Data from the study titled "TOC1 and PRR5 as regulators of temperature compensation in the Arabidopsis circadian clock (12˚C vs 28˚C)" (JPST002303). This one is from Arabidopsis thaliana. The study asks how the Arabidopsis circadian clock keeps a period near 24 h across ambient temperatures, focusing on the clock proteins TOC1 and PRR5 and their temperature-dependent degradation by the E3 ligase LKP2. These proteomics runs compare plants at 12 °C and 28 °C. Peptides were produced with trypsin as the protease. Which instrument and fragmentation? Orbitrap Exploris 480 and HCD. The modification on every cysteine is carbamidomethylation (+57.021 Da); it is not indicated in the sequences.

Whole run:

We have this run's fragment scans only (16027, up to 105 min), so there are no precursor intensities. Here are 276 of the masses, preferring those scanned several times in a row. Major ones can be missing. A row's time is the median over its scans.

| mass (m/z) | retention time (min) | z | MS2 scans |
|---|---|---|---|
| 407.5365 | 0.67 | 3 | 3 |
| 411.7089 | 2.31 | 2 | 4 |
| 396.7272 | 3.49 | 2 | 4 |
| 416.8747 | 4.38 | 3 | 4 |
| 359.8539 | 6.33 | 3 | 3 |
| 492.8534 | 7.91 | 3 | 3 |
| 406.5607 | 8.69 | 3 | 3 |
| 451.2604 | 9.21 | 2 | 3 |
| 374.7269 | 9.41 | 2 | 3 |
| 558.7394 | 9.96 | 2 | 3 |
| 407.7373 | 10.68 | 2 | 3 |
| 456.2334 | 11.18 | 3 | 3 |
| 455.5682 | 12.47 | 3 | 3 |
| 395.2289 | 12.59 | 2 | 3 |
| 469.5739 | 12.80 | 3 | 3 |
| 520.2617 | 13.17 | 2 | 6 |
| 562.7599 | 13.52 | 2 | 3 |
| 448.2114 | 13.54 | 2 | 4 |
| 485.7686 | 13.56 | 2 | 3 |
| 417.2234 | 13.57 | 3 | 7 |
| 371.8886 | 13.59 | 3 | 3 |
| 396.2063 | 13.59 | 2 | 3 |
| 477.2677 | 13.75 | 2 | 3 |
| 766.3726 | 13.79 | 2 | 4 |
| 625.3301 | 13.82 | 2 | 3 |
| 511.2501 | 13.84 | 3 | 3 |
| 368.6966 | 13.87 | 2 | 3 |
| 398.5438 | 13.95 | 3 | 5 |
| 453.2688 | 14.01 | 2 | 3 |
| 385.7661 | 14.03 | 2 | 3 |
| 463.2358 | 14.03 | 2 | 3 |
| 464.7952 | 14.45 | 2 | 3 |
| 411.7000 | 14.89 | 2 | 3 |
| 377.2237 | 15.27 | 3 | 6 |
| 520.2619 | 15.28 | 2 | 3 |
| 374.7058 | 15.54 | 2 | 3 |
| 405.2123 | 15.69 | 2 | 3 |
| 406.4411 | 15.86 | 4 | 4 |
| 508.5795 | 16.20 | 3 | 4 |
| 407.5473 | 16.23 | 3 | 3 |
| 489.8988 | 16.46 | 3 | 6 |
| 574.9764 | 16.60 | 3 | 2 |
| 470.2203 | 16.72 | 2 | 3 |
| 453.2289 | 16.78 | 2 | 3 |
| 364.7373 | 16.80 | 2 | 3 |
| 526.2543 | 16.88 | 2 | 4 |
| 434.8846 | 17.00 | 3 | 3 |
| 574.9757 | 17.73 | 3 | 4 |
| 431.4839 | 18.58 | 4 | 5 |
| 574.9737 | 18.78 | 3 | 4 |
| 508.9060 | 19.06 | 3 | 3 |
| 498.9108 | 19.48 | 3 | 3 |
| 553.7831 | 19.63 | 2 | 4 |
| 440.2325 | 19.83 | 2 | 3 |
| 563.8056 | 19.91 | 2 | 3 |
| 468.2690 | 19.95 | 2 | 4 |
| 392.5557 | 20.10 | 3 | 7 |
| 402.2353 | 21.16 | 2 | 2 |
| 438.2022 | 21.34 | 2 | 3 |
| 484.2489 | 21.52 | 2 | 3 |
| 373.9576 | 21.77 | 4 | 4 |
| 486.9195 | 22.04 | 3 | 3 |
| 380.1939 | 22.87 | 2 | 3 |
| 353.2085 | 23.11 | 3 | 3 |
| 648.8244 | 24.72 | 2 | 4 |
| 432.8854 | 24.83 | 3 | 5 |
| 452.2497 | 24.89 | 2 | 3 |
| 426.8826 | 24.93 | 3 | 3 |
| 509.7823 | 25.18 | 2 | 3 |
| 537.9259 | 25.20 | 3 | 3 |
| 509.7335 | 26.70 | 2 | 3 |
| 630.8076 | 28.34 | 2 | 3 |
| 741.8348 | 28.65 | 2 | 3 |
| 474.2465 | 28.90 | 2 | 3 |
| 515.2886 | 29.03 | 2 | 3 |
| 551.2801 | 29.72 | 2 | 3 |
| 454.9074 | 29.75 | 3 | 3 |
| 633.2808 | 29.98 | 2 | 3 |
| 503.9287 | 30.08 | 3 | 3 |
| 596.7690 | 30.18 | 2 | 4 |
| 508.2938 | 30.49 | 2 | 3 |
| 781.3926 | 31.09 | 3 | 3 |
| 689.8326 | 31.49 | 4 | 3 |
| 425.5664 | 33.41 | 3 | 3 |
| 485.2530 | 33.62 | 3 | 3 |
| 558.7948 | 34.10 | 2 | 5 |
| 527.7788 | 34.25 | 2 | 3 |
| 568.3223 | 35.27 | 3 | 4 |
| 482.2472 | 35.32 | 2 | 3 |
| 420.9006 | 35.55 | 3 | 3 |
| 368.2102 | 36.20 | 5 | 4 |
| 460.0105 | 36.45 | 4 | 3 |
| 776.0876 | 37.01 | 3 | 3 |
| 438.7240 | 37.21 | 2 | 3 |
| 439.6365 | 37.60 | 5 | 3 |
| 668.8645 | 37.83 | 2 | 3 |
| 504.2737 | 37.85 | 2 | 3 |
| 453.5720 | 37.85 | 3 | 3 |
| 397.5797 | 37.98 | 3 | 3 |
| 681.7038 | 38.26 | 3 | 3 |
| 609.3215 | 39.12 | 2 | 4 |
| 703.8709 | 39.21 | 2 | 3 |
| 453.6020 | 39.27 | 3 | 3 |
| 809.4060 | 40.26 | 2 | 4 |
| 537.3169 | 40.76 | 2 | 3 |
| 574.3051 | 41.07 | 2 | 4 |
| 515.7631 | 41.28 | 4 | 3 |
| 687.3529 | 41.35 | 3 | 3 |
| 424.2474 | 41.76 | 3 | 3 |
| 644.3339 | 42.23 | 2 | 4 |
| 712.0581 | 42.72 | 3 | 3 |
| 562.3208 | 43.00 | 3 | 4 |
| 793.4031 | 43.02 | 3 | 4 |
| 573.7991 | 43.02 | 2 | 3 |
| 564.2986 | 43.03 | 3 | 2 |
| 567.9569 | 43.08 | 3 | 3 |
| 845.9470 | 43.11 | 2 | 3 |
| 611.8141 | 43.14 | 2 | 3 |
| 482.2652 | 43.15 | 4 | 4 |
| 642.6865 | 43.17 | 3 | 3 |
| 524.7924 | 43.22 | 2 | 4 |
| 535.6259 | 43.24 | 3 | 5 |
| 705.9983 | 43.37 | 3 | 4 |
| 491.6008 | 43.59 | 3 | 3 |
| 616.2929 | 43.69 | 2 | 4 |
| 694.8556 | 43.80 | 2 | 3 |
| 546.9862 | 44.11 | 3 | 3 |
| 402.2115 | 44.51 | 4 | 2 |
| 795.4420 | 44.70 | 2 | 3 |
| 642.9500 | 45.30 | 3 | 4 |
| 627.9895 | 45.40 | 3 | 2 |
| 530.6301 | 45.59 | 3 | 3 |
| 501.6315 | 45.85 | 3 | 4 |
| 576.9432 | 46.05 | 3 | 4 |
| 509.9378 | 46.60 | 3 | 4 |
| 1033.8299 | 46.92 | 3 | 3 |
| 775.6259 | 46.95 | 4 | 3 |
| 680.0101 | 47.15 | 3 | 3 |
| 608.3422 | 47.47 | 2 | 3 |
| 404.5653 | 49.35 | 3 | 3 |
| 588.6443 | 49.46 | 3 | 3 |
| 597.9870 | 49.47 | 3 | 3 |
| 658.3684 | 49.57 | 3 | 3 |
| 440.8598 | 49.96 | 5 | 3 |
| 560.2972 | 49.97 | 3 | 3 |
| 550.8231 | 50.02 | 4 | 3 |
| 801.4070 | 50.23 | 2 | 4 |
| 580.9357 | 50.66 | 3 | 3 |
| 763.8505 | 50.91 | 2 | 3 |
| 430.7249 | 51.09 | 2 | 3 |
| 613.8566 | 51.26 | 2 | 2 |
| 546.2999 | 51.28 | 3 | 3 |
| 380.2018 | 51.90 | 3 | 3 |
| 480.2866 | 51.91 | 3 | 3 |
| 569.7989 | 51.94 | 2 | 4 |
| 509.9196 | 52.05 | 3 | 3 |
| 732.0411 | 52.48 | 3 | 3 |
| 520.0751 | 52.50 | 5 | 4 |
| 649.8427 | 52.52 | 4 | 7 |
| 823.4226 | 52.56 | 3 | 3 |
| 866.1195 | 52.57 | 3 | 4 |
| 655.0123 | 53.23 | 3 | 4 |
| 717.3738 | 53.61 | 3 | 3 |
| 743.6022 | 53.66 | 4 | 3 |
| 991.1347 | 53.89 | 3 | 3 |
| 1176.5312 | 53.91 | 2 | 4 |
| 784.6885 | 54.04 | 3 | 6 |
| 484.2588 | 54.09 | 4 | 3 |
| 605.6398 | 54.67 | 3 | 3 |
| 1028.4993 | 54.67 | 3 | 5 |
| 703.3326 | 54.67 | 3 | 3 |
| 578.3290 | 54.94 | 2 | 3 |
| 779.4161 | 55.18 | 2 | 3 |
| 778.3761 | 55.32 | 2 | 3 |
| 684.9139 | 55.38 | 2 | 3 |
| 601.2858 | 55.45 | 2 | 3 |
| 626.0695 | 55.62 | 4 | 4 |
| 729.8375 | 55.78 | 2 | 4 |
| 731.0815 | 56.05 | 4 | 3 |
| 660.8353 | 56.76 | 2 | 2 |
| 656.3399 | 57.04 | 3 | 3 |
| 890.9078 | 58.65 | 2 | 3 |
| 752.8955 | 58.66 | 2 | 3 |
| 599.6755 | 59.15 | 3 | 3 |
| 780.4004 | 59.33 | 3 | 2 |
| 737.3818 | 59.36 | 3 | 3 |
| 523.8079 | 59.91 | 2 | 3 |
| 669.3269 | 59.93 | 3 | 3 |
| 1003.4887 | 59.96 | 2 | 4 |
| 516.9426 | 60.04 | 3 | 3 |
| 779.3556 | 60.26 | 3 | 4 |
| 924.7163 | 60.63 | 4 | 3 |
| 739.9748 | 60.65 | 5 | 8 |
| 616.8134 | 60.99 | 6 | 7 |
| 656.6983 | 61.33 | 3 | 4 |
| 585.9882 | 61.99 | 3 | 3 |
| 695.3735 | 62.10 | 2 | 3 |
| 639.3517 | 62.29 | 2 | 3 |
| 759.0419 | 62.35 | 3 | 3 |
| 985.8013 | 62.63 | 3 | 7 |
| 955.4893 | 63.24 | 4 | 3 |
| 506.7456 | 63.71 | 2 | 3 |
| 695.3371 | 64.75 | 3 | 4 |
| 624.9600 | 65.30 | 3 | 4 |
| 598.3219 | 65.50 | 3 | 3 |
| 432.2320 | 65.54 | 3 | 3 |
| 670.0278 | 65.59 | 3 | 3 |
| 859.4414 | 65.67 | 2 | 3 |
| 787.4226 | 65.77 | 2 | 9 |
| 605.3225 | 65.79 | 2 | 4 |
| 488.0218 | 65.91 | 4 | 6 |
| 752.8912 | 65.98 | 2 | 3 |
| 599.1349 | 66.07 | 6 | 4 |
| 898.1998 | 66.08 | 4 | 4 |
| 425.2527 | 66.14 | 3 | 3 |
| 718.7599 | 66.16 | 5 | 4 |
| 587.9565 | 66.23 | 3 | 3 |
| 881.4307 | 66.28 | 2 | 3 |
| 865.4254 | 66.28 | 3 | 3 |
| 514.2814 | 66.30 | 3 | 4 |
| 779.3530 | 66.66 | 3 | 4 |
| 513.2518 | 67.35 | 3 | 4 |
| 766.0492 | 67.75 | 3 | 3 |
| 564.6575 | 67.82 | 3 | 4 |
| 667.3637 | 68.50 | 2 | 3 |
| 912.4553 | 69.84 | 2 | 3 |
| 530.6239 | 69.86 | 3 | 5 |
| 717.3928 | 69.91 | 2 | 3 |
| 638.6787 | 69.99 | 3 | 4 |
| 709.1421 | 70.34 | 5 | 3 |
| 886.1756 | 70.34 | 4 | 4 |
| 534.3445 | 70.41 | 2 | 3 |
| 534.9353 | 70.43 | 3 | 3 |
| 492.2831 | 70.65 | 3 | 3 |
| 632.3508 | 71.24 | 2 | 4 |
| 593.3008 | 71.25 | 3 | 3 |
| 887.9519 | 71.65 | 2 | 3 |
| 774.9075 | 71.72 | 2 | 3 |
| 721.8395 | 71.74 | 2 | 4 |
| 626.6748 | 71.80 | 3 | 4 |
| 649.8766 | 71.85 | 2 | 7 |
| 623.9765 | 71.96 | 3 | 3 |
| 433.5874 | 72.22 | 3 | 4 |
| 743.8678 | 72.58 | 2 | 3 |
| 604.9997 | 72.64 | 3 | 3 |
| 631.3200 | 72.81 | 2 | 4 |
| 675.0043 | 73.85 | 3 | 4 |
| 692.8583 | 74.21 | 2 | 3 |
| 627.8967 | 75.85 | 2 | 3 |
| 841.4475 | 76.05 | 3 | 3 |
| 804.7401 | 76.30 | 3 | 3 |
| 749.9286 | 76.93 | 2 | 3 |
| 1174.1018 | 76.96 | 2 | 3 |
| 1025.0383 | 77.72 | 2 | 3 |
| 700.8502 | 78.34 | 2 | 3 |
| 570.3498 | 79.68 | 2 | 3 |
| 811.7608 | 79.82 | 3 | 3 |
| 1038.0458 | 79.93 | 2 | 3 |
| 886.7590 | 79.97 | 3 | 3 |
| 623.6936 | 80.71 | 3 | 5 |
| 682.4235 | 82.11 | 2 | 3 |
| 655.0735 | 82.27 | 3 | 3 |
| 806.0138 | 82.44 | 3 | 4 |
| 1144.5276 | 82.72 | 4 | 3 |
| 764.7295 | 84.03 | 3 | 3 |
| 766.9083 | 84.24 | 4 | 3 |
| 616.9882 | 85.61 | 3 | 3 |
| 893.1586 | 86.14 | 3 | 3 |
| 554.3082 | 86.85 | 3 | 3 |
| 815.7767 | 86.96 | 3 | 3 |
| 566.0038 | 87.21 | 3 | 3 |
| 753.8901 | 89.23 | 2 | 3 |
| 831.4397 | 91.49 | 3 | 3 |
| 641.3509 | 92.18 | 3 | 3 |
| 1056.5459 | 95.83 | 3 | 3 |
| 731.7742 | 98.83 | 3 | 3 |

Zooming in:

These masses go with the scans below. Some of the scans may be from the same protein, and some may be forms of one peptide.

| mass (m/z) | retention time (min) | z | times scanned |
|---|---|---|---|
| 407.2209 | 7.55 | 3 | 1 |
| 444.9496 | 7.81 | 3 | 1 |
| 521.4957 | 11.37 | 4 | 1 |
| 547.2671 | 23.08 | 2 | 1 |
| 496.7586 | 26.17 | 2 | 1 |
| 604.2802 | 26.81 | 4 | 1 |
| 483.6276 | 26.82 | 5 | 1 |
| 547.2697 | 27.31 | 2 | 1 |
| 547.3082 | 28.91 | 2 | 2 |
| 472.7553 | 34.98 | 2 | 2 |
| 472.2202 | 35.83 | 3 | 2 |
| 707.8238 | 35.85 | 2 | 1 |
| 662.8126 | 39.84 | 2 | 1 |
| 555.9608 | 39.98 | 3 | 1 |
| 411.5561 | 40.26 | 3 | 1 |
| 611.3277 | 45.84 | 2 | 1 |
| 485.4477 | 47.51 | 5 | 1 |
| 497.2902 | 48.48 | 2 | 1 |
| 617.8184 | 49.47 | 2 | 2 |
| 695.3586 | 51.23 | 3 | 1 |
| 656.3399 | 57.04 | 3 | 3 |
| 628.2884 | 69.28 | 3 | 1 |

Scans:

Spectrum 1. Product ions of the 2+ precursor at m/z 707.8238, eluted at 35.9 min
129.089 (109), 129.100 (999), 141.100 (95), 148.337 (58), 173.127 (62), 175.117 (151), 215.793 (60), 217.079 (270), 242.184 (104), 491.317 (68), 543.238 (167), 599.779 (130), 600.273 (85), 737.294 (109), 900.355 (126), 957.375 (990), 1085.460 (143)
Match: TDLKGYCESWR
Probability: 99%
Protein: hypothetical protein (AXX17_At1g03340, A0A178WEF3)
Fragment matches:
129.089 109 n/a
129.100 999 n/a
141.100 95 n/a
148.337 58 n/a
173.127 62 n/a
175.117 151 y1
215.793 60 n/a
217.079 270 b2
242.184 104 internal LK
491.317 68 n/a
543.238 167 y8++
599.779 130 y9++
600.273 85 n/a
737.294 109 y5
900.355 126 y6
957.375 990 y7
1085.460 143 y8

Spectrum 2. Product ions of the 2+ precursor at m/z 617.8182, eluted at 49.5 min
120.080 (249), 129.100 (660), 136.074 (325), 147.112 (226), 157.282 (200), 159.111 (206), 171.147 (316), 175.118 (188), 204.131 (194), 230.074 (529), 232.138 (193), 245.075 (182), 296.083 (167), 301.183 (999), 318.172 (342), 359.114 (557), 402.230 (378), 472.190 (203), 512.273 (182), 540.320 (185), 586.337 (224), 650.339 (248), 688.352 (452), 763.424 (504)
Match: GGDEIIFTTPGK
Probability: 99%
Protein: a variant or close relative of AAA+ ATPase domain-containing protein (At4g02480, A0A178UYB6)
Fragment matches:
120.080 249 Imm-F
129.100 660 y1-H2O
136.074 325 n/a
147.112 226 y1
157.282 200 n/a
159.111 206 n/a
171.147 316 n/a
175.118 188 n/a
204.131 194 y2
230.074 529 b3
232.138 193 n/a
245.075 182 internal DE
296.083 167 n/a
301.183 999 y3
318.172 342 n/a
359.114 557 b4
402.230 378 y4
472.190 203 n/a
512.273 182 n/a
540.320 185 n/a
586.337 224 n/a
650.339 248 y6
688.352 452 n/a
763.424 504 y7

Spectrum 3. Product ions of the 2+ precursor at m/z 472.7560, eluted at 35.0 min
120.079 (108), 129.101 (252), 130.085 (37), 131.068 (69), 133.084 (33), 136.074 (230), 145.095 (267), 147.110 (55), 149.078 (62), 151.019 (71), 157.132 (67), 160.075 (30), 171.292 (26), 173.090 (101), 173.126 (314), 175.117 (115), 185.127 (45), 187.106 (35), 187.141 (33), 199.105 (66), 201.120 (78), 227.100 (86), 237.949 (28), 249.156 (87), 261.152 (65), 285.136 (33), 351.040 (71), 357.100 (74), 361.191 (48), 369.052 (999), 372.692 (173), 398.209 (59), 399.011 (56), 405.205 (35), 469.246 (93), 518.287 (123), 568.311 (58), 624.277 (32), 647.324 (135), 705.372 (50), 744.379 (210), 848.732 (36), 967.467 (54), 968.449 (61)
Match: SLPELTER
Probability: 99%
Protein: SEC1 family transport protein SLY1 (SLY1, Q9SL48)
Fragment matches:
120.079 108 n/a
129.101 252 n/a
130.085 37 n/a
131.068 69 n/a
133.084 33 n/a
136.074 230 n/a
145.095 267 n/a
147.110 55 n/a
149.078 62 n/a
151.019 71 n/a
157.132 67 n/a
160.075 30 n/a
171.292 26 n/a
173.090 101 n/a
173.126 314 a2
175.117 115 y1
185.127 45 n/a
187.106 35 n/a
187.141 33 n/a
199.105 66 n/a
201.120 78 b2
227.100 86 n/a
237.949 28 n/a
249.156 87 n/a
261.152 65 n/a
285.136 33 n/a
351.040 71 n/a
357.100 74 n/a
361.191 48 n/a
369.052 999 n/a
372.692 173 y6++
398.209 59 n/a
399.011 56 n/a
405.205 35 y3
469.246 93 n/a
518.287 123 y4
568.311 58 n/a
624.277 32 n/a
647.324 135 y5
705.372 50 n/a
744.379 210 y6
848.732 36 n/a
967.467 54 n/a
968.449 61 n/a
Looks chimeric with: TALYDFHVAHGGK, 3+, precursor 472.57. Ions: y1 147.11, b2 173.09, y3 261.15, y4 398.21, y5 469.25, y6 568.31, y7 705.37, y9 967.47

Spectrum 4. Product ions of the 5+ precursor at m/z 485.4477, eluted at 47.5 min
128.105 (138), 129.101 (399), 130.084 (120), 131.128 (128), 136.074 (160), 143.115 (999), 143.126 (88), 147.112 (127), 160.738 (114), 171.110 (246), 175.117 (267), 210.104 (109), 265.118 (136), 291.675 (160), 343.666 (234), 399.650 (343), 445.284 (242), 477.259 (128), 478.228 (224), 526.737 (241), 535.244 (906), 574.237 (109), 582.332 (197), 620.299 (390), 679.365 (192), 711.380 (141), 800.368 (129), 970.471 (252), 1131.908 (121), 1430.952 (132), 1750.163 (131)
Match: GLEQLKADDLTGINDEEHAAKR
Probability: 90%
Protein: TSA1-like protein (NAI2, Q9LSB4)
Fragment matches:
128.105 138 n/a
129.101 399 n/a
130.084 120 n/a
131.128 128 n/a
136.074 160 n/a
143.115 999 a2
143.126 88 n/a
147.112 127 n/a
160.738 114 n/a
171.110 246 b2
175.117 267 y1
210.104 109 n/a
265.118 136 n/a
291.675 160 y5++
343.666 234 n/a
399.650 343 n/a
445.284 242 y4
477.259 128 n/a
478.228 224 y8++
526.737 241 y9-NH3++
535.244 906 y9++
574.237 109 n/a
582.332 197 n/a
620.299 390 y11++
679.365 192 n/a
711.380 141 y6
800.368 129 n/a
970.471 252 b9
1131.908 121 n/a
1430.952 132 n/a
1750.163 131 n/a

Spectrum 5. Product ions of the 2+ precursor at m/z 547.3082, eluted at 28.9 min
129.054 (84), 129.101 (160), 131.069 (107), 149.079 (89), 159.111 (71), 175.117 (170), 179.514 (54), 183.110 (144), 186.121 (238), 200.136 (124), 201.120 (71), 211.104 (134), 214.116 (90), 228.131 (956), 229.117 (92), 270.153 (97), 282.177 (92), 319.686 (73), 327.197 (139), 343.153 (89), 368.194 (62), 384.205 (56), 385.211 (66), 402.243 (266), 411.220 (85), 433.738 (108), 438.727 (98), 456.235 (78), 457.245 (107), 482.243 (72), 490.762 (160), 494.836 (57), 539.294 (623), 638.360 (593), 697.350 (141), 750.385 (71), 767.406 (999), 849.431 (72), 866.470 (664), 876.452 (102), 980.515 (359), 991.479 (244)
Match: INVEVHNIR
Probability: 99%
Protein: hypothetical protein (AXX17_At1g03340, A0A178WEF3)
Fragment matches:
129.054 84 n/a
129.101 160 n/a
131.069 107 n/a
149.079 89 n/a
159.111 71 n/a
175.117 170 y1
179.514 54 n/a
183.110 144 n/a
186.121 238 internal NV-CO
200.136 124 a2
201.120 71 internal VE-CO
211.104 134 b2-NH3
214.116 90 internal NV
228.131 956 b2
229.117 92 internal VE
270.153 97 y4++
282.177 92 n/a
319.686 73 y5++
327.197 139 b3
343.153 89 n/a
368.194 62 n/a
384.205 56 y6++
385.211 66 y3-NH3
402.243 266 y3
411.220 85 n/a
433.738 108 y7++
438.727 98 n/a
456.235 78 b4
457.245 107 n/a
482.243 72 y8-NH3++
490.762 160 y8++
494.836 57 n/a
539.294 623 y4
638.360 593 y5
697.350 141 n/a
750.385 71 y6-NH3
767.406 999 y6
849.431 72 y7-NH3
866.470 664 y7
876.452 102 n/a
980.515 359 y8
991.479 244 n/a

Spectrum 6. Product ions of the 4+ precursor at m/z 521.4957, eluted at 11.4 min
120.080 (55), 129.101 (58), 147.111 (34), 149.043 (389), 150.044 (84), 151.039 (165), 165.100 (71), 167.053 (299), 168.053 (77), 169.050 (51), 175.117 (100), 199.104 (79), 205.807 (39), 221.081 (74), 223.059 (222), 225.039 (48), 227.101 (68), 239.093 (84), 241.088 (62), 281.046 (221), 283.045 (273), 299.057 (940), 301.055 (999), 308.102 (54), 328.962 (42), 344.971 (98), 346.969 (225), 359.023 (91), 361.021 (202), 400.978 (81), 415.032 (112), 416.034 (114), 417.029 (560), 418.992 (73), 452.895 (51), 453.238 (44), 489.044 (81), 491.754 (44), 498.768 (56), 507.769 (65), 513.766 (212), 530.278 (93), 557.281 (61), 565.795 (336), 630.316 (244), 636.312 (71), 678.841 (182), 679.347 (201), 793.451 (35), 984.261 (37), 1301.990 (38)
Match: FCASSSSPEASSSQRPNKR
Probability: 90%
Protein: AAA+ ATPase domain-containing protein (At4g02480, A0A178UYB6)
Fragment matches:
120.080 55 Imm-F
129.101 58 n/a
147.111 34 n/a
149.043 389 n/a
150.044 84 n/a
151.039 165 n/a
165.100 71 n/a
167.053 299 n/a
168.053 77 n/a
169.050 51 n/a
175.117 100 y1
199.104 79 n/a
205.807 39 n/a
221.081 74 n/a
223.059 222 n/a
225.039 48 n/a
227.101 68 n/a
239.093 84 n/a
241.088 62 n/a
281.046 221 n/a
283.045 273 n/a
299.057 940 n/a
301.055 999 n/a
308.102 54 b2
328.962 42 n/a
344.971 98 n/a
346.969 225 n/a
359.023 91 n/a
361.021 202 n/a
400.978 81 n/a
415.032 112 n/a
416.034 114 n/a
417.029 560 n/a
418.992 73 n/a
452.895 51 y12+++
453.238 44 n/a
489.044 81 n/a
491.754 44 n/a
498.768 56 n/a
507.769 65 n/a
513.766 212 n/a
530.278 93 y9++
557.281 61 y10-NH3++
565.795 336 y10++
630.316 244 y11++
636.312 71 n/a
678.841 182 y12++
679.347 201 y12++ isotope
793.451 35 n/a
984.261 37 n/a
1301.990 38 n/a

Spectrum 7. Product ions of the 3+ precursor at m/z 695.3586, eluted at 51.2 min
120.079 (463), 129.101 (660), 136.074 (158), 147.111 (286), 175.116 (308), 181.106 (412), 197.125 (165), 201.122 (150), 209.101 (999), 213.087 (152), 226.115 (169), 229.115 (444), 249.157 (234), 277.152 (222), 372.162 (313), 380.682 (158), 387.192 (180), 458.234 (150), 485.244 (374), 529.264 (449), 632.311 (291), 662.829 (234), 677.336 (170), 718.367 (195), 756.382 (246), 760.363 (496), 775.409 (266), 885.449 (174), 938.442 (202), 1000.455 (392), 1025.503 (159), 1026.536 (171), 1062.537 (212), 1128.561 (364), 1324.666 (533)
Match: HAYIFQPVKDENLAAPDR
Probability: 99%
Protein: AAA+ ATPase domain-containing protein (At4g02480, A0A178UYB6)
Fragment matches:
120.079 463 Imm-F
129.101 660 n/a
136.074 158 Imm-Y
147.111 286 n/a
175.116 308 y1
181.106 412 a2
197.125 165 internal PV
201.122 150 n/a
209.101 999 b2
213.087 152 n/a
226.115 169 internal QP
229.115 444 n/a
249.157 234 internal YI-CO
277.152 222 internal YI
372.162 313 b3
380.682 158 b6++
387.192 180 y3
458.234 150 y4
485.244 374 b4
529.264 449 y5
632.311 291 b5
662.829 234 y12++
677.336 170 n/a
718.367 195 n/a
756.382 246 y7
760.363 496 b6
775.409 266 n/a
885.449 174 n/a
938.442 202 n/a
1000.455 392 y9
1025.503 159 n/a
1026.536 171 n/a
1062.537 212 n/a
1128.561 364 y10
1324.666 533 y12

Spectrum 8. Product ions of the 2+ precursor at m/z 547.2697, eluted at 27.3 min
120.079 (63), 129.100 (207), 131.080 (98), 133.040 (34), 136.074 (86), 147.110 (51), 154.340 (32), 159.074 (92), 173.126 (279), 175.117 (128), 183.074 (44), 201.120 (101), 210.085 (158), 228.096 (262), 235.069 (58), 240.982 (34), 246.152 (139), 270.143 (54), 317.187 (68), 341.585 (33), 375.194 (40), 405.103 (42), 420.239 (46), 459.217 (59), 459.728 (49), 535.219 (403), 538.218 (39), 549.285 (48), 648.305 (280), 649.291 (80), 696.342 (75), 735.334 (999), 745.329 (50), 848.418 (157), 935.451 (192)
Match: ASSLSICEAR
Probability: 99%
Protein: AAA+ ATPase domain-containing protein (At4g02480, A0A178UYB6)
Fragment matches:
120.079 63 n/a
129.100 207 n/a
131.080 98 a2
133.040 34 Imm-C(cam)
136.074 86 n/a
147.110 51 n/a
154.340 32 n/a
159.074 92 b2
173.126 279 internal SL-CO
175.117 128 y1
183.074 44 n/a
201.120 101 internal SL
210.085 158 n/a
228.096 262 b3-H2O
235.069 58 n/a
240.982 34 n/a
246.152 139 y2
270.143 54 n/a
317.187 68 n/a
341.585 33 n/a
375.194 40 y3
405.103 42 n/a
420.239 46 n/a
459.217 59 n/a
459.728 49 n/a
535.219 403 y4
538.218 39 n/a
549.285 48 n/a
648.305 280 y5
649.291 80 n/a
696.342 75 n/a
735.334 999 y6
745.329 50 n/a
848.418 157 y7
935.451 192 y8

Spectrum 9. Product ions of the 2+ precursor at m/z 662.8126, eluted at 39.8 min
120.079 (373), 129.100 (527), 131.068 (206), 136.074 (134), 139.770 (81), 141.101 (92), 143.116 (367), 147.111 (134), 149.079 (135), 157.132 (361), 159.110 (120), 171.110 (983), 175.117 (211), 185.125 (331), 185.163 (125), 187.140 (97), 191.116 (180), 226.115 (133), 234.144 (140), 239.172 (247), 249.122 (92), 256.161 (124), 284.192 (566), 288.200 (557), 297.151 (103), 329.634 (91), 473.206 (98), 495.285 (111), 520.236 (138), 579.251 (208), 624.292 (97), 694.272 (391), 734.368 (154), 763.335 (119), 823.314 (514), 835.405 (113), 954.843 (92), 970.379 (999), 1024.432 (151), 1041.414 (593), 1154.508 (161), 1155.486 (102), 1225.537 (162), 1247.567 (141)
Match: VALAFEDNCASK
Probability: 99%
Protein: AAA+ ATPase domain-containing protein (At4g02480, A0A178UYB6)
Fragment matches:
120.079 373 Imm-F
129.100 527 y1-H2O
131.068 206 n/a
136.074 134 n/a
139.770 81 n/a
141.101 92 n/a
143.116 367 a2
147.111 134 y1
149.079 135 n/a
157.132 361 internal AL-CO
159.110 120 n/a
171.110 983 b2
175.117 211 n/a
185.125 331 internal AL
185.163 125 n/a
187.140 97 n/a
191.116 180 n/a
226.115 133 n/a
234.144 140 y2
239.172 247 n/a
249.122 92 n/a
256.161 124 internal ALA
284.192 566 b3
288.200 557 n/a
297.151 103 n/a
329.634 91 n/a
473.206 98 n/a
495.285 111 n/a
520.236 138 n/a
579.251 208 y5
624.292 97 n/a
694.272 391 y6
734.368 154 n/a
763.335 119 n/a
823.314 514 y7
835.405 113 n/a
954.843 92 n/a
970.379 999 y8
1024.432 151 n/a
1041.414 593 y9
1154.508 161 y10
1155.486 102 n/a
1225.537 162 y11
1247.567 141 n/a

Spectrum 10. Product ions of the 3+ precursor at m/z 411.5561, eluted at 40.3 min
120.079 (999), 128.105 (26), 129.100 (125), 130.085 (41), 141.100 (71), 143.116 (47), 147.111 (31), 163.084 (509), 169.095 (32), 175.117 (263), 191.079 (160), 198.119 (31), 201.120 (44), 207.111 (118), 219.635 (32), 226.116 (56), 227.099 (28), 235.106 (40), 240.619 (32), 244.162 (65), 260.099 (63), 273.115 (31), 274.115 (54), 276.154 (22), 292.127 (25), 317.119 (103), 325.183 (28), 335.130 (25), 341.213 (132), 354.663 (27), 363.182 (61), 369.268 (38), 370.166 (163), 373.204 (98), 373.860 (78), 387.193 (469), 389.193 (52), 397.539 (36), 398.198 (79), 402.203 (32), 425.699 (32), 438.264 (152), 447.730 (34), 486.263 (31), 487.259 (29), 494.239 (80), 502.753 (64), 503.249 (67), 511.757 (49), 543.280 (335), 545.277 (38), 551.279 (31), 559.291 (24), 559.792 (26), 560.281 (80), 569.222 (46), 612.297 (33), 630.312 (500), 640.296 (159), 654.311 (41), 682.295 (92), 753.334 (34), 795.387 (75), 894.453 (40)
Match: IPAGSFLSPSEK
Probability: 95%
Protein: 5-oxoprolinase 1 (OXP1, Q9FIZ7)
Fragment matches:
120.079 999 Imm-F
128.105 26 n/a
129.100 125 y1-H2O
130.085 41 y1-NH3
141.100 71 n/a
143.116 47 n/a
147.111 31 y1
163.084 509 n/a
169.095 32 n/a
175.117 263 n/a
191.079 160 n/a
198.119 31 n/a
201.120 44 n/a
207.111 118 n/a
219.635 32 n/a
226.116 56 internal PAG
227.099 28 n/a
235.106 40 n/a
240.619 32 n/a
244.162 65 n/a
260.099 63 n/a
273.115 31 n/a
274.115 54 internal GSF-H2O
276.154 22 y2
292.127 25 internal GSF
317.119 103 n/a
325.183 28 n/a
335.130 25 n/a
341.213 132 n/a
354.663 27 n/a
363.182 61 y3
369.268 38 n/a
370.166 163 n/a
373.204 98 n/a
373.860 78 y11+++
387.193 469 n/a
389.193 52 n/a
397.539 36 n/a
398.198 79 n/a
402.203 32 n/a
425.699 32 n/a
438.264 152 n/a
447.730 34 y8++
486.263 31 n/a
487.259 29 n/a
494.239 80 n/a
502.753 64 y10-H2O++
503.249 67 y10-NH3++
511.757 49 y10++
543.280 335 n/a
545.277 38 n/a
551.279 31 y11-H2O++
559.291 24 n/a
559.792 26 n/a
560.281 80 y11++
569.222 46 n/a
612.297 33 n/a
630.312 500 n/a
640.296 159 n/a
654.311 41 n/a
682.295 92 n/a
753.334 34 n/a
795.387 75 n/a
894.453 40 y8

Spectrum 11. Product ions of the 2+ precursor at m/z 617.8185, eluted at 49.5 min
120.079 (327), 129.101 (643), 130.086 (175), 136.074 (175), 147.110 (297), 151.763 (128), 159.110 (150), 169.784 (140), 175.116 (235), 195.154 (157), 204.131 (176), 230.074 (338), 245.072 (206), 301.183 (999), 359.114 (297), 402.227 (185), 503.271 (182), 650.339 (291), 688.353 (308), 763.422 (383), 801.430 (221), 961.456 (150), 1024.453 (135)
Same precursor as scan 2 and at about the same time. Recurring here: scan 2's b3, b4, y1, y2, y3, y4, y6 and y7.
Match: GGDEIIFTTPGK
Probability: 99%
Protein: a variant or close relative of AAA+ ATPase domain-containing protein (At4g02480, A0A178UYB6)
Fragment matches:
120.079 327 Imm-F
129.101 643 y1-H2O
130.086 175 y1-NH3
136.074 175 n/a
147.110 297 y1
151.763 128 n/a
159.110 150 n/a
169.784 140 n/a
175.116 235 n/a
195.154 157 n/a
204.131 176 y2
230.074 338 b3
245.072 206 internal DE
301.183 999 y3
359.114 297 b4
402.227 185 y4
503.271 182 y5
650.339 291 y6
688.353 308 n/a
763.422 383 y7
801.430 221 n/a
961.456 150 n/a
1024.453 135 n/a

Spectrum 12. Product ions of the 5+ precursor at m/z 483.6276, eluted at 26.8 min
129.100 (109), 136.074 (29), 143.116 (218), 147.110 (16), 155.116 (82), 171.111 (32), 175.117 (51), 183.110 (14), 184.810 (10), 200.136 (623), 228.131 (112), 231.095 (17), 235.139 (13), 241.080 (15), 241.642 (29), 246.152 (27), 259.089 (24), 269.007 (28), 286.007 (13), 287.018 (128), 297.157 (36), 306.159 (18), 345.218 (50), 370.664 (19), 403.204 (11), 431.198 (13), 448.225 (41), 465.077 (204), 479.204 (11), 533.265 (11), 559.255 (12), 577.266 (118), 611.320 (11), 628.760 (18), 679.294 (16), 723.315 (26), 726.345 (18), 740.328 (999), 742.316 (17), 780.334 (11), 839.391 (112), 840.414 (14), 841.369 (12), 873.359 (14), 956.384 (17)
Match: GLEELKANDSTGDKDDDEHVAR
Probability: 90%
Protein: TSA1-like protein (NAI2, Q9LSB4)
Fragment matches:
129.100 109 n/a
136.074 29 n/a
143.116 218 a2
147.110 16 n/a
155.116 82 n/a
171.111 32 b2
175.117 51 y1
183.110 14 n/a
184.810 10 n/a
200.136 623 n/a
228.131 112 n/a
231.095 17 n/a
235.139 13 n/a
241.080 15 n/a
241.642 29 y4++
246.152 27 y2
259.089 24 n/a
269.007 28 n/a
286.007 13 n/a
287.018 128 n/a
297.157 36 y5-H2O++
306.159 18 y5++
345.218 50 y3
370.664 19 n/a
403.204 11 n/a
431.198 13 n/a
448.225 41 n/a
465.077 204 n/a
479.204 11 n/a
533.265 11 n/a
559.255 12 n/a
577.266 118 n/a
611.320 11 y5
628.760 18 n/a
679.294 16 y12++
723.315 26 n/a
726.345 18 y6
740.328 999 n/a
742.316 17 n/a
780.334 11 n/a
839.391 112 n/a
840.414 14 n/a
841.369 12 y7
873.359 14 n/a
956.384 17 y8

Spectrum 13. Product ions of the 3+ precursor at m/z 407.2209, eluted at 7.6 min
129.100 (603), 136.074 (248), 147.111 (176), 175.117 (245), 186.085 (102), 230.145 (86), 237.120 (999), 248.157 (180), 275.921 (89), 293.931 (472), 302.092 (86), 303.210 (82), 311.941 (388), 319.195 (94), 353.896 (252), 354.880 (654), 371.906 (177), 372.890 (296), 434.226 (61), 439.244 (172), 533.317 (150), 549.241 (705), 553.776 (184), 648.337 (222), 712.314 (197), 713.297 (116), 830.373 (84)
Match: INDTKDVMKR
Probability: 90%
Protein: Coatomer subunit delta (At5g05010, Q93Y22)
Fragment matches:
129.100 603 n/a
136.074 248 n/a
147.111 176 n/a
175.117 245 y1
186.085 102 n/a
230.145 86 n/a
237.120 999 n/a
248.157 180 n/a
275.921 89 n/a
293.931 472 n/a
302.092 86 n/a
303.210 82 y2
311.941 388 n/a
319.195 94 n/a
353.896 252 n/a
354.880 654 n/a
371.906 177 n/a
372.890 296 n/a
434.226 61 n/a
439.244 172 y7++
533.317 150 y4
549.241 705 n/a
553.776 184 y9++
648.337 222 y5
712.314 197 n/a
713.297 116 n/a
830.373 84 n/a

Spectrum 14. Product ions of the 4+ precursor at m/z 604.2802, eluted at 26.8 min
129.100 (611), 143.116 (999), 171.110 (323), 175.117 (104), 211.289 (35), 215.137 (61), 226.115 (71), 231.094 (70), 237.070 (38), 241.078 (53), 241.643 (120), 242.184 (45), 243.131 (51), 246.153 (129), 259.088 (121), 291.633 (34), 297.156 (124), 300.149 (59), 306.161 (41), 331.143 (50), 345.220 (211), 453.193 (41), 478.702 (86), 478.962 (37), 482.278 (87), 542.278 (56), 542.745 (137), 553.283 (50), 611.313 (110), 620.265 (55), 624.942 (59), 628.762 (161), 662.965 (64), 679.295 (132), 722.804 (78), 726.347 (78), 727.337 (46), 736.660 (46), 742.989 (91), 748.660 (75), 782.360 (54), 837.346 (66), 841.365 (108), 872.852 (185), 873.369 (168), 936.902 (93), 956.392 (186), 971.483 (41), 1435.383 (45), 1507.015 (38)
The same neutral mass as scan 12, in a different charge state and at about the same time. Shared peaks include scan 12's y3, y4++, y5, y5++, y6, y7, y8 and y12++.
Match: GLEELKANDSTGDKDDDEHVAR
Probability: 99%
Protein: TSA1-like protein (NAI2, Q9LSB4)
Fragment matches:
129.100 611 n/a
143.116 999 a2
171.110 323 b2
175.117 104 y1
211.289 35 n/a
215.137 61 internal LE-CO
226.115 71 n/a
231.094 70 internal EE-CO
237.070 38 n/a
241.078 53 internal EE-H2O
241.643 120 y4++
242.184 45 internal LK
243.131 51 internal LE
246.153 129 y2
259.088 121 internal EE
291.633 34 n/a
297.156 124 y5-H2O++
300.149 59 b3
306.161 41 y5++
331.143 50 n/a
345.220 211 y3
453.193 41 y12+++
478.702 86 y8++
478.962 37 n/a
482.278 87 y4
542.278 56 b5
542.745 137 y9++
553.283 50 n/a
611.313 110 y5
620.265 55 y11-NH3++
624.942 59 y17+++
628.762 161 y11++
662.965 64 n/a
679.295 132 y12++
722.804 78 y13++
726.347 78 y6
727.337 46 n/a
736.660 46 n/a
742.989 91 n/a
748.660 75 y20+++
782.360 54 n/a
837.346 66 y15++
841.365 108 y7
872.852 185 y16++
873.369 168 n/a
936.902 93 y17++
956.392 186 y8
971.483 41 n/a
1435.383 45 n/a
1507.015 38 n/a

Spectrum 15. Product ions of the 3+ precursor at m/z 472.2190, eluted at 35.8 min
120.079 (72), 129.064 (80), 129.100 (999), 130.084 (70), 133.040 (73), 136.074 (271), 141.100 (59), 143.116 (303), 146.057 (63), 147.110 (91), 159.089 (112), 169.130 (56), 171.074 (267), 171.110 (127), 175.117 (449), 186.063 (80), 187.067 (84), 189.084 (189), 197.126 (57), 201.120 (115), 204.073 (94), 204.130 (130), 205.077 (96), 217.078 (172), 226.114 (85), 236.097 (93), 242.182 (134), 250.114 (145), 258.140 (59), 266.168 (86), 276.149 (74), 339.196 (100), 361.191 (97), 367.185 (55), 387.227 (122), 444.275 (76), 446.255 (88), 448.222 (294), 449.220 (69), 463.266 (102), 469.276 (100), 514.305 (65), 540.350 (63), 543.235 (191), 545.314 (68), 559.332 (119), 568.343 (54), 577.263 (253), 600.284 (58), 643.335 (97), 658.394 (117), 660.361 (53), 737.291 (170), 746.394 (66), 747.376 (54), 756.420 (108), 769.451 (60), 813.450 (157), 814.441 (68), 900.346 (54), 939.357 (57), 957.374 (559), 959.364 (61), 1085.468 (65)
The same neutral mass as scan 1, in a different charge state and at about the same time. Shared peaks include that scan's b2, y1, y5, y6, y7, y8 and y8++.
Match: TDLKGYCESWR
Probability: 99%
Protein: hypothetical protein (AXX17_At1g03340, A0A178WEF3)
Fragment matches:
120.079 72 n/a
129.064 80 n/a
129.100 999 n/a
130.084 70 n/a
133.040 73 Imm-C(cam)
136.074 271 Imm-Y
141.100 59 n/a
143.116 303 n/a
146.057 63 n/a
147.110 91 n/a
159.089 112 Imm-W
169.130 56 n/a
171.074 267 n/a
171.110 127 n/a
175.117 449 y1
186.063 80 n/a
187.067 84 n/a
189.084 189 a2
197.126 57 n/a
201.120 115 n/a
204.073 94 n/a
204.130 130 n/a
205.077 96 n/a
217.078 172 b2
226.114 85 n/a
236.097 93 n/a
242.182 134 n/a
250.114 145 n/a
258.140 59 b5++
266.168 86 n/a
276.149 74 n/a
339.196 100 n/a
361.191 97 y2
367.185 55 n/a
387.227 122 n/a
444.275 76 n/a
446.255 88 n/a
448.222 294 y3
449.220 69 n/a
463.266 102 n/a
469.276 100 n/a
514.305 65 n/a
540.350 63 n/a
543.235 191 y8++
545.314 68 n/a
559.332 119 n/a
568.343 54 n/a
577.263 253 y4
600.284 58 n/a
643.335 97 n/a
658.394 117 n/a
660.361 53 n/a
737.291 170 y5
746.394 66 n/a
747.376 54 n/a
756.420 108 n/a
769.451 60 n/a
813.450 157 n/a
814.441 68 n/a
900.346 54 y6
939.357 57 y7-H2O
957.374 559 y7
959.364 61 n/a
1085.468 65 y8

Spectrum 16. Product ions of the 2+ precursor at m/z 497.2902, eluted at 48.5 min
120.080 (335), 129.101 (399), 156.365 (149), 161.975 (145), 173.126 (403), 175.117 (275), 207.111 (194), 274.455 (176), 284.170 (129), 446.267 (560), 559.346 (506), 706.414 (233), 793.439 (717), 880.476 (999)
Match: ISSFITAVR
Probability: 99%
Protein: N-(5'-phosphoribosyl)anthranilate isomerase 1, chloroplastic (PAI1, Q42440) (or a close relative)
Fragment matches:
120.080 335 Imm-F
129.101 399 n/a
156.365 149 n/a
161.975 145 n/a
173.126 403 a2
175.117 275 y1
207.111 194 n/a
274.455 176 n/a
284.170 129 n/a
446.267 560 y4
559.346 506 y5
706.414 233 y6
793.439 717 y7
880.476 999 y8

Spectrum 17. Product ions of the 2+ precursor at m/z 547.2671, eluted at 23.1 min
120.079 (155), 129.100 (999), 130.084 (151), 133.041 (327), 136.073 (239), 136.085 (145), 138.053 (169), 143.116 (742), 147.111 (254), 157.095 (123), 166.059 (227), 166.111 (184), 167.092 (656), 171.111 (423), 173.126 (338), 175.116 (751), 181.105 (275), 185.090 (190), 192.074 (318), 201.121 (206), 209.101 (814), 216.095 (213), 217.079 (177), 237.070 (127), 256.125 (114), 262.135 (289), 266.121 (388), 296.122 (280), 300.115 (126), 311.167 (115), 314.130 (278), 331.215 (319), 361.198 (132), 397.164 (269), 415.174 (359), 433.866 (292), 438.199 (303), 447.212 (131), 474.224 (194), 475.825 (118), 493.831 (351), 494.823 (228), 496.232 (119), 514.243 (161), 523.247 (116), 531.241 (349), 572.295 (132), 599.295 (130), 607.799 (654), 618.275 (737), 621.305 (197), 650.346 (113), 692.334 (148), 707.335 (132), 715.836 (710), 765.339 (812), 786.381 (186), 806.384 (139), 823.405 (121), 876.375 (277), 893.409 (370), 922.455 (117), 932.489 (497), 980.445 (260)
Match: LSQFSGPSDR
Probability: 99%
Protein: RAP domain-containing protein, chloroplastic (RAP, Q8VZE7)
Fragment matches:
120.079 155 Imm-F
129.100 999 n/a
130.084 151 n/a
133.041 327 n/a
136.073 239 n/a
136.085 145 n/a
138.053 169 n/a
143.116 742 n/a
147.111 254 n/a
157.095 123 n/a
166.059 227 n/a
166.111 184 n/a
167.092 656 n/a
171.111 423 n/a
173.126 338 a2
175.116 751 y1
181.105 275 n/a
185.090 190 n/a
192.074 318 n/a
201.121 206 b2
209.101 814 n/a
216.095 213 n/a
217.079 177 n/a
237.070 127 n/a
256.125 114 n/a
262.135 289 n/a
266.121 388 n/a
296.122 280 n/a
300.115 126 internal PSD
311.167 115 b3-H2O
314.130 278 n/a
331.215 319 n/a
361.198 132 n/a
397.164 269 n/a
415.174 359 n/a
433.866 292 n/a
438.199 303 y8-H2O++
447.212 131 n/a
474.224 194 y4
475.825 118 n/a
493.831 351 n/a
494.823 228 n/a
496.232 119 n/a
514.243 161 n/a
523.247 116 n/a
531.241 349 y5
572.295 132 n/a
599.295 130 n/a
607.799 654 n/a
618.275 737 y6
621.305 197 n/a
650.346 113 n/a
692.334 148 n/a
707.335 132 n/a
715.836 710 n/a
765.339 812 y7
786.381 186 b8-H2O
806.384 139 n/a
823.405 121 n/a
876.375 277 y8-NH3
893.409 370 y8
922.455 117 n/a
932.489 497 n/a
980.445 260 y9

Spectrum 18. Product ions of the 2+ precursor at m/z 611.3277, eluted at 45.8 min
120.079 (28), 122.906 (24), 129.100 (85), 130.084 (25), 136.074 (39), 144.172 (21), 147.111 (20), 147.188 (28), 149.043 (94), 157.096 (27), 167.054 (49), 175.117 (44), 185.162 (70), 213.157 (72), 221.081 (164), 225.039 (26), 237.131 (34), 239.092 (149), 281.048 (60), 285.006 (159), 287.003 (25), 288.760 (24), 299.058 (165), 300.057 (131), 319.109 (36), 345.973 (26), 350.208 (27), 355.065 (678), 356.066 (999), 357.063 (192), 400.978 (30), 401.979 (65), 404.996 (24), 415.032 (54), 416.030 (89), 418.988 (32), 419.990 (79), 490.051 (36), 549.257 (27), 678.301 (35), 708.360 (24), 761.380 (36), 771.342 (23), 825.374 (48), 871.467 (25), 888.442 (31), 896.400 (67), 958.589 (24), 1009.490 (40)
Match: VLLAFEGNGSSK
Probability: 90%
Protein: a variant or close relative of AAA+ ATPase domain-containing protein (At4g02480, A0A178UYB6)
Fragment matches:
120.079 28 Imm-F
122.906 24 n/a
129.100 85 y1-H2O
130.084 25 y1-NH3
136.074 39 n/a
144.172 21 n/a
147.111 20 y1
147.188 28 n/a
149.043 94 n/a
157.096 27 n/a
167.054 49 n/a
175.117 44 n/a
185.162 70 a2
213.157 72 b2
221.081 164 n/a
225.039 26 n/a
237.131 34 n/a
239.092 149 n/a
281.048 60 n/a
285.006 159 n/a
287.003 25 n/a
288.760 24 n/a
299.058 165 n/a
300.057 131 n/a
319.109 36 n/a
345.973 26 n/a
350.208 27 n/a
355.065 678 n/a
356.066 999 n/a
357.063 192 n/a
400.978 30 n/a
401.979 65 n/a
404.996 24 n/a
415.032 54 n/a
416.030 89 n/a
418.988 32 n/a
419.990 79 n/a
490.051 36 n/a
549.257 27 y6
678.301 35 y7
708.360 24 n/a
761.380 36 n/a
771.342 23 n/a
825.374 48 y8
871.467 25 n/a
888.442 31 n/a
896.400 67 y9
958.589 24 n/a
1009.490 40 y10

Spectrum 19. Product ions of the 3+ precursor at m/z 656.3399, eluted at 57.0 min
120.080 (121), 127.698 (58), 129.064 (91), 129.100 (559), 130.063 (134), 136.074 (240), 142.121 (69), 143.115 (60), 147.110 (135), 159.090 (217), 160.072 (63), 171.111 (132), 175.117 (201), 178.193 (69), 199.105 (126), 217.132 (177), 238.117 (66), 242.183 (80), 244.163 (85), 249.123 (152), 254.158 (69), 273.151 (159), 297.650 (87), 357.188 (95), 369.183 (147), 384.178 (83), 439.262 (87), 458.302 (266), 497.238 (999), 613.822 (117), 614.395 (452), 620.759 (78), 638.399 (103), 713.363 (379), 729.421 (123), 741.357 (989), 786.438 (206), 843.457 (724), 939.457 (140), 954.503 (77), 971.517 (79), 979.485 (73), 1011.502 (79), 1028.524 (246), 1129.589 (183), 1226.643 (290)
Match: RPDQPFPTGQGGDGVGLLR
Probability: 99%
Protein: Coatomer subunit delta (At5g05010, Q93Y22)
Fragment matches:
120.080 121 Imm-F
127.698 58 n/a
129.064 91 n/a
129.100 559 n/a
130.063 134 n/a
136.074 240 n/a
142.121 69 n/a
143.115 60 internal GL-CO
147.110 135 n/a
159.090 217 n/a
160.072 63 n/a
171.111 132 internal GL
175.117 201 y1
178.193 69 n/a
199.105 126 internal PT
217.132 177 n/a
238.117 66 n/a
242.183 80 n/a
244.163 85 n/a
249.123 152 b4++
254.158 69 b2
273.151 159 n/a
297.650 87 b5++
357.188 95 n/a
369.183 147 b3
384.178 83 n/a
439.262 87 n/a
458.302 266 y4
497.238 999 b4
613.822 117 y13++
614.395 452 y6
620.759 78 n/a
638.399 103 n/a
713.363 379 a6
729.421 123 y7
741.357 989 b6
786.438 206 y8
843.457 724 y9
939.457 140 b8
954.503 77 n/a
971.517 79 y10
979.485 73 n/a
1011.502 79 y11-NH3
1028.524 246 y11
1129.589 183 y12
1226.643 290 y13

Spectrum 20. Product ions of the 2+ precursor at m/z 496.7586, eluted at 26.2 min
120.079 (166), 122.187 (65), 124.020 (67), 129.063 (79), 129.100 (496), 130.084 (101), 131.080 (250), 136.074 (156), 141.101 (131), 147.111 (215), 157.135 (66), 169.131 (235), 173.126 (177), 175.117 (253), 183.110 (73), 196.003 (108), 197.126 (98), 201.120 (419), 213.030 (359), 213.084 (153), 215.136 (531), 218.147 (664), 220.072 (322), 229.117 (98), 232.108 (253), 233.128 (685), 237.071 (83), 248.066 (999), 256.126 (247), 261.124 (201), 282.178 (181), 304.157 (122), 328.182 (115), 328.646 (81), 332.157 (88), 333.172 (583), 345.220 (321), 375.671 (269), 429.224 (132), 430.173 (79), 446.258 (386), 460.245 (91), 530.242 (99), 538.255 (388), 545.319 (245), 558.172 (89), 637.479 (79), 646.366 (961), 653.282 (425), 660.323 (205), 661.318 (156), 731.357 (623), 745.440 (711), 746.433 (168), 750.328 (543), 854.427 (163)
Match: SCVTVIDAK
Probability: 99%
Protein: Carotenoid 9,10(9',10')-cleavage dioxygenase 1 (CCD1, O65572)
Fragment matches:
120.079 166 n/a
122.187 65 n/a
124.020 67 n/a
129.063 79 n/a
129.100 496 y1-H2O
130.084 101 y1-NH3
131.080 250 n/a
136.074 156 n/a
141.101 131 n/a
147.111 215 y1
157.135 66 n/a
169.131 235 n/a
173.126 177 n/a
175.117 253 n/a
183.110 73 n/a
196.003 108 n/a
197.126 98 n/a
201.120 419 y2-NH3
213.030 359 n/a
213.084 153 n/a
215.136 531 n/a
218.147 664 y2
220.072 322 a2
229.117 98 n/a
232.108 253 n/a
233.128 685 n/a
237.071 83 n/a
248.066 999 b2
256.126 247 n/a
261.124 201 n/a
282.178 181 n/a
304.157 122 n/a
328.182 115 internal VID
328.646 81 n/a
332.157 88 n/a
333.172 583 y3
345.220 321 n/a
375.671 269 n/a
429.224 132 y4-NH3
430.173 79 b4-H2O
446.258 386 y4
460.245 91 n/a
530.242 99 n/a
538.255 388 n/a
545.319 245 y5
558.172 89 n/a
637.479 79 n/a
646.366 961 y6
653.282 425 n/a
660.323 205 b6
661.318 156 n/a
731.357 623 n/a
745.440 711 y7
746.433 168 n/a
750.328 543 n/a
854.427 163 n/a
Looks chimeric with: M(ox)IAAEDIGR, 2+, precursor 496.25. Ions: y1 175.12, b2 261.12, b3 332.16, y3 345.22, y4 460.25, y7 731.36

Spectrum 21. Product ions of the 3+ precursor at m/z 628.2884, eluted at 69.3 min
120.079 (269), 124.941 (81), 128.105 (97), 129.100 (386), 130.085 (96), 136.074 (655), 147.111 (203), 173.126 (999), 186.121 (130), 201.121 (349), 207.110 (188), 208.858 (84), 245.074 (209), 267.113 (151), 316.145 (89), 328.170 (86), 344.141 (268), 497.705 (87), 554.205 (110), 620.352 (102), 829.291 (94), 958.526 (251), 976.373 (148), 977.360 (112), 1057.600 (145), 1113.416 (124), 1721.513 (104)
Match: TVDEVILHFGSMCCSK
Probability: 90%
Protein: hypothetical protein (AXX17_At1g03340, A0A178WEF3)
Fragment matches:
120.079 269 Imm-F
124.941 81 n/a
128.105 97 n/a
129.100 386 y1-H2O
130.085 96 y1-NH3
136.074 655 n/a
147.111 203 y1
173.126 999 a2
186.121 130 n/a
201.121 349 b2
207.110 188 n/a
208.858 84 n/a
245.074 209 internal DE
267.113 151 n/a
316.145 89 b3
328.170 86 n/a
344.141 268 internal VDE
497.705 87 n/a
554.205 110 y4
620.352 102 n/a
829.291 94 y7
958.526 251 n/a
976.373 148 n/a
977.360 112 n/a
1057.600 145 n/a
1113.416 124 y9
1721.513 104 n/a

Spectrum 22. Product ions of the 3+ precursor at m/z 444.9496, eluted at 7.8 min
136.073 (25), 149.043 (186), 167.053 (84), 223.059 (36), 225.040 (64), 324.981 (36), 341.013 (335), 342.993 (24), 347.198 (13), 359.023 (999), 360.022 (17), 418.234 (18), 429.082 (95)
Match: no confident match

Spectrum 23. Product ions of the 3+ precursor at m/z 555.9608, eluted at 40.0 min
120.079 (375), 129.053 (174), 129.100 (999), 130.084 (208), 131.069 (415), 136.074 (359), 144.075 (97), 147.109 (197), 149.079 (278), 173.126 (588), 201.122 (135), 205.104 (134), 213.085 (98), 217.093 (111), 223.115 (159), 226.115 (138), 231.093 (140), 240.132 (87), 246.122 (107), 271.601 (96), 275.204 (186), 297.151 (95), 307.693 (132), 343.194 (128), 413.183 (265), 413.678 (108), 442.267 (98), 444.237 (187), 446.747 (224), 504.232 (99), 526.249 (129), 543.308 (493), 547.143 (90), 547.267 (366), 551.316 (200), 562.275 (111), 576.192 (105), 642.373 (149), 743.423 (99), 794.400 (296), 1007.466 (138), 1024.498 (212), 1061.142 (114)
Match: SLKDVVTENEFEKK
Probability: 99%
Protein: AAA+ ATPase domain-containing protein (At4g02480, A0A178UYB6)
Fragment matches:
120.079 375 Imm-F
129.053 174 n/a
129.100 999 y1-H2O
130.084 208 y1-NH3
131.069 415 n/a
136.074 359 n/a
144.075 97 n/a
147.109 197 y1
149.079 278 n/a
173.126 588 a2
201.122 135 b2
205.104 134 n/a
213.085 98 n/a
217.093 111 n/a
223.115 159 n/a
226.115 138 n/a
231.093 140 n/a
240.132 87 n/a
246.122 107 n/a
271.601 96 n/a
275.204 186 y2
297.151 95 n/a
307.693 132 n/a
343.194 128 internal KDV
413.183 265 n/a
413.678 108 n/a
442.267 98 n/a
444.237 187 b4
446.747 224 n/a
504.232 99 y8-NH3++
526.249 129 n/a
543.308 493 b5
547.143 90 n/a
547.267 366 n/a
551.316 200 y4
562.275 111 y9++
576.192 105 n/a
642.373 149 b6
743.423 99 b7
794.400 296 y6
1007.466 138 y8-NH3
1024.498 212 y8
1061.142 114 n/a

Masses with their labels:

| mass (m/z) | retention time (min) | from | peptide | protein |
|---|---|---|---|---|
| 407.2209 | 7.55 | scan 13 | INDTKDVMKR | At5g05010 |
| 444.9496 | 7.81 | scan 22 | unknown | - |
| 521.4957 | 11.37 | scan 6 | FCASSSSPEASSSQRPNKR | AAA+ ATPase domain-containing protein (A0A178UYB6) |
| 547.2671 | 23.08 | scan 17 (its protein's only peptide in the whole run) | LSQFSGPSDR | RAP (rests on one peptide) |
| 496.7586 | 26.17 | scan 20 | SCVTVIDAK | CCD1 |
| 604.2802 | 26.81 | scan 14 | GLEELKANDSTGDKDDDEHVAR | NAI2 |
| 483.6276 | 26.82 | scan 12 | GLEELKANDSTGDKDDDEHVAR | NAI2 |
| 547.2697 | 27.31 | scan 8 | ASSLSICEAR | AAA+ ATPase domain-containing protein (A0A178UYB6) |
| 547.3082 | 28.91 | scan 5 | INVEVHNIR | hypothetical protein (A0A178WEF3) |
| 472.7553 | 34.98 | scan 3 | SLPELTER | SLY1 |
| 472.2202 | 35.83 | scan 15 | TDLKGYCESWR | hypothetical protein (A0A178WEF3) |
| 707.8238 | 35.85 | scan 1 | TDLKGYCESWR | hypothetical protein (A0A178WEF3) |
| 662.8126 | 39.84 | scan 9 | VALAFEDNCASK | AAA+ ATPase domain-containing protein (A0A178UYB6) |
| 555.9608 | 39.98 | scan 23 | SLKDVVTENEFEKK | AAA+ ATPase domain-containing protein (A0A178UYB6) |
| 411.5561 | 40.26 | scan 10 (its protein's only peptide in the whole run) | IPAGSFLSPSEK | OXP1 (rests on one peptide) |
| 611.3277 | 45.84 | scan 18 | VLLAFEGNGSSK | a variant or close relative of AAA+ ATPase domain-containing protein (A0A178UYB6) |
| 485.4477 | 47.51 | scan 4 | GLEQLKADDLTGINDEEHAAKR | NAI2 |
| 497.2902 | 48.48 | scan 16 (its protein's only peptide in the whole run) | ISSFITAVR | PAI1 (or a close relative) (rests on one peptide) |
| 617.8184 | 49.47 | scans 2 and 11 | GGDEIIFTTPGK | a variant or close relative of AAA+ ATPase domain-containing protein (A0A178UYB6) |
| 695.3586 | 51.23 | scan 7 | HAYIFQPVKDENLAAPDR | AAA+ ATPase domain-containing protein (A0A178UYB6) |
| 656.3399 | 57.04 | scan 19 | RPDQPFPTGQGGDGVGLLR | At5g05010 |
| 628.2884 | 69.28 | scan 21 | TVDEVILHFGSMCCSK | hypothetical protein (A0A178WEF3) |

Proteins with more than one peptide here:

- Scans 1, 5, 15 and 21: 3 peptides of hypothetical protein (AXX17_At1g03340, A0A178WEF3). These scans cover residues 49-68 and 97-112 of its 271 residues.
- Scans 2, 6, 7, 8, 9, 11, 18 and 23: 7 peptides of AAA+ ATPase domain-containing protein (At4g02480, A0A178UYB6) or of its close relatives.
- Scans 4, 12 and 14: 2 peptides of TSA1-like protein (NAI2, Q9LSB4). These scans cover residues 203-224 and 395-416 of its 772 residues.
- Scans 13 and 19: 2 peptides of Coatomer subunit delta (At5g05010, Q93Y22). These scans cover residues 152-161 and 359-377 of its 527 residues.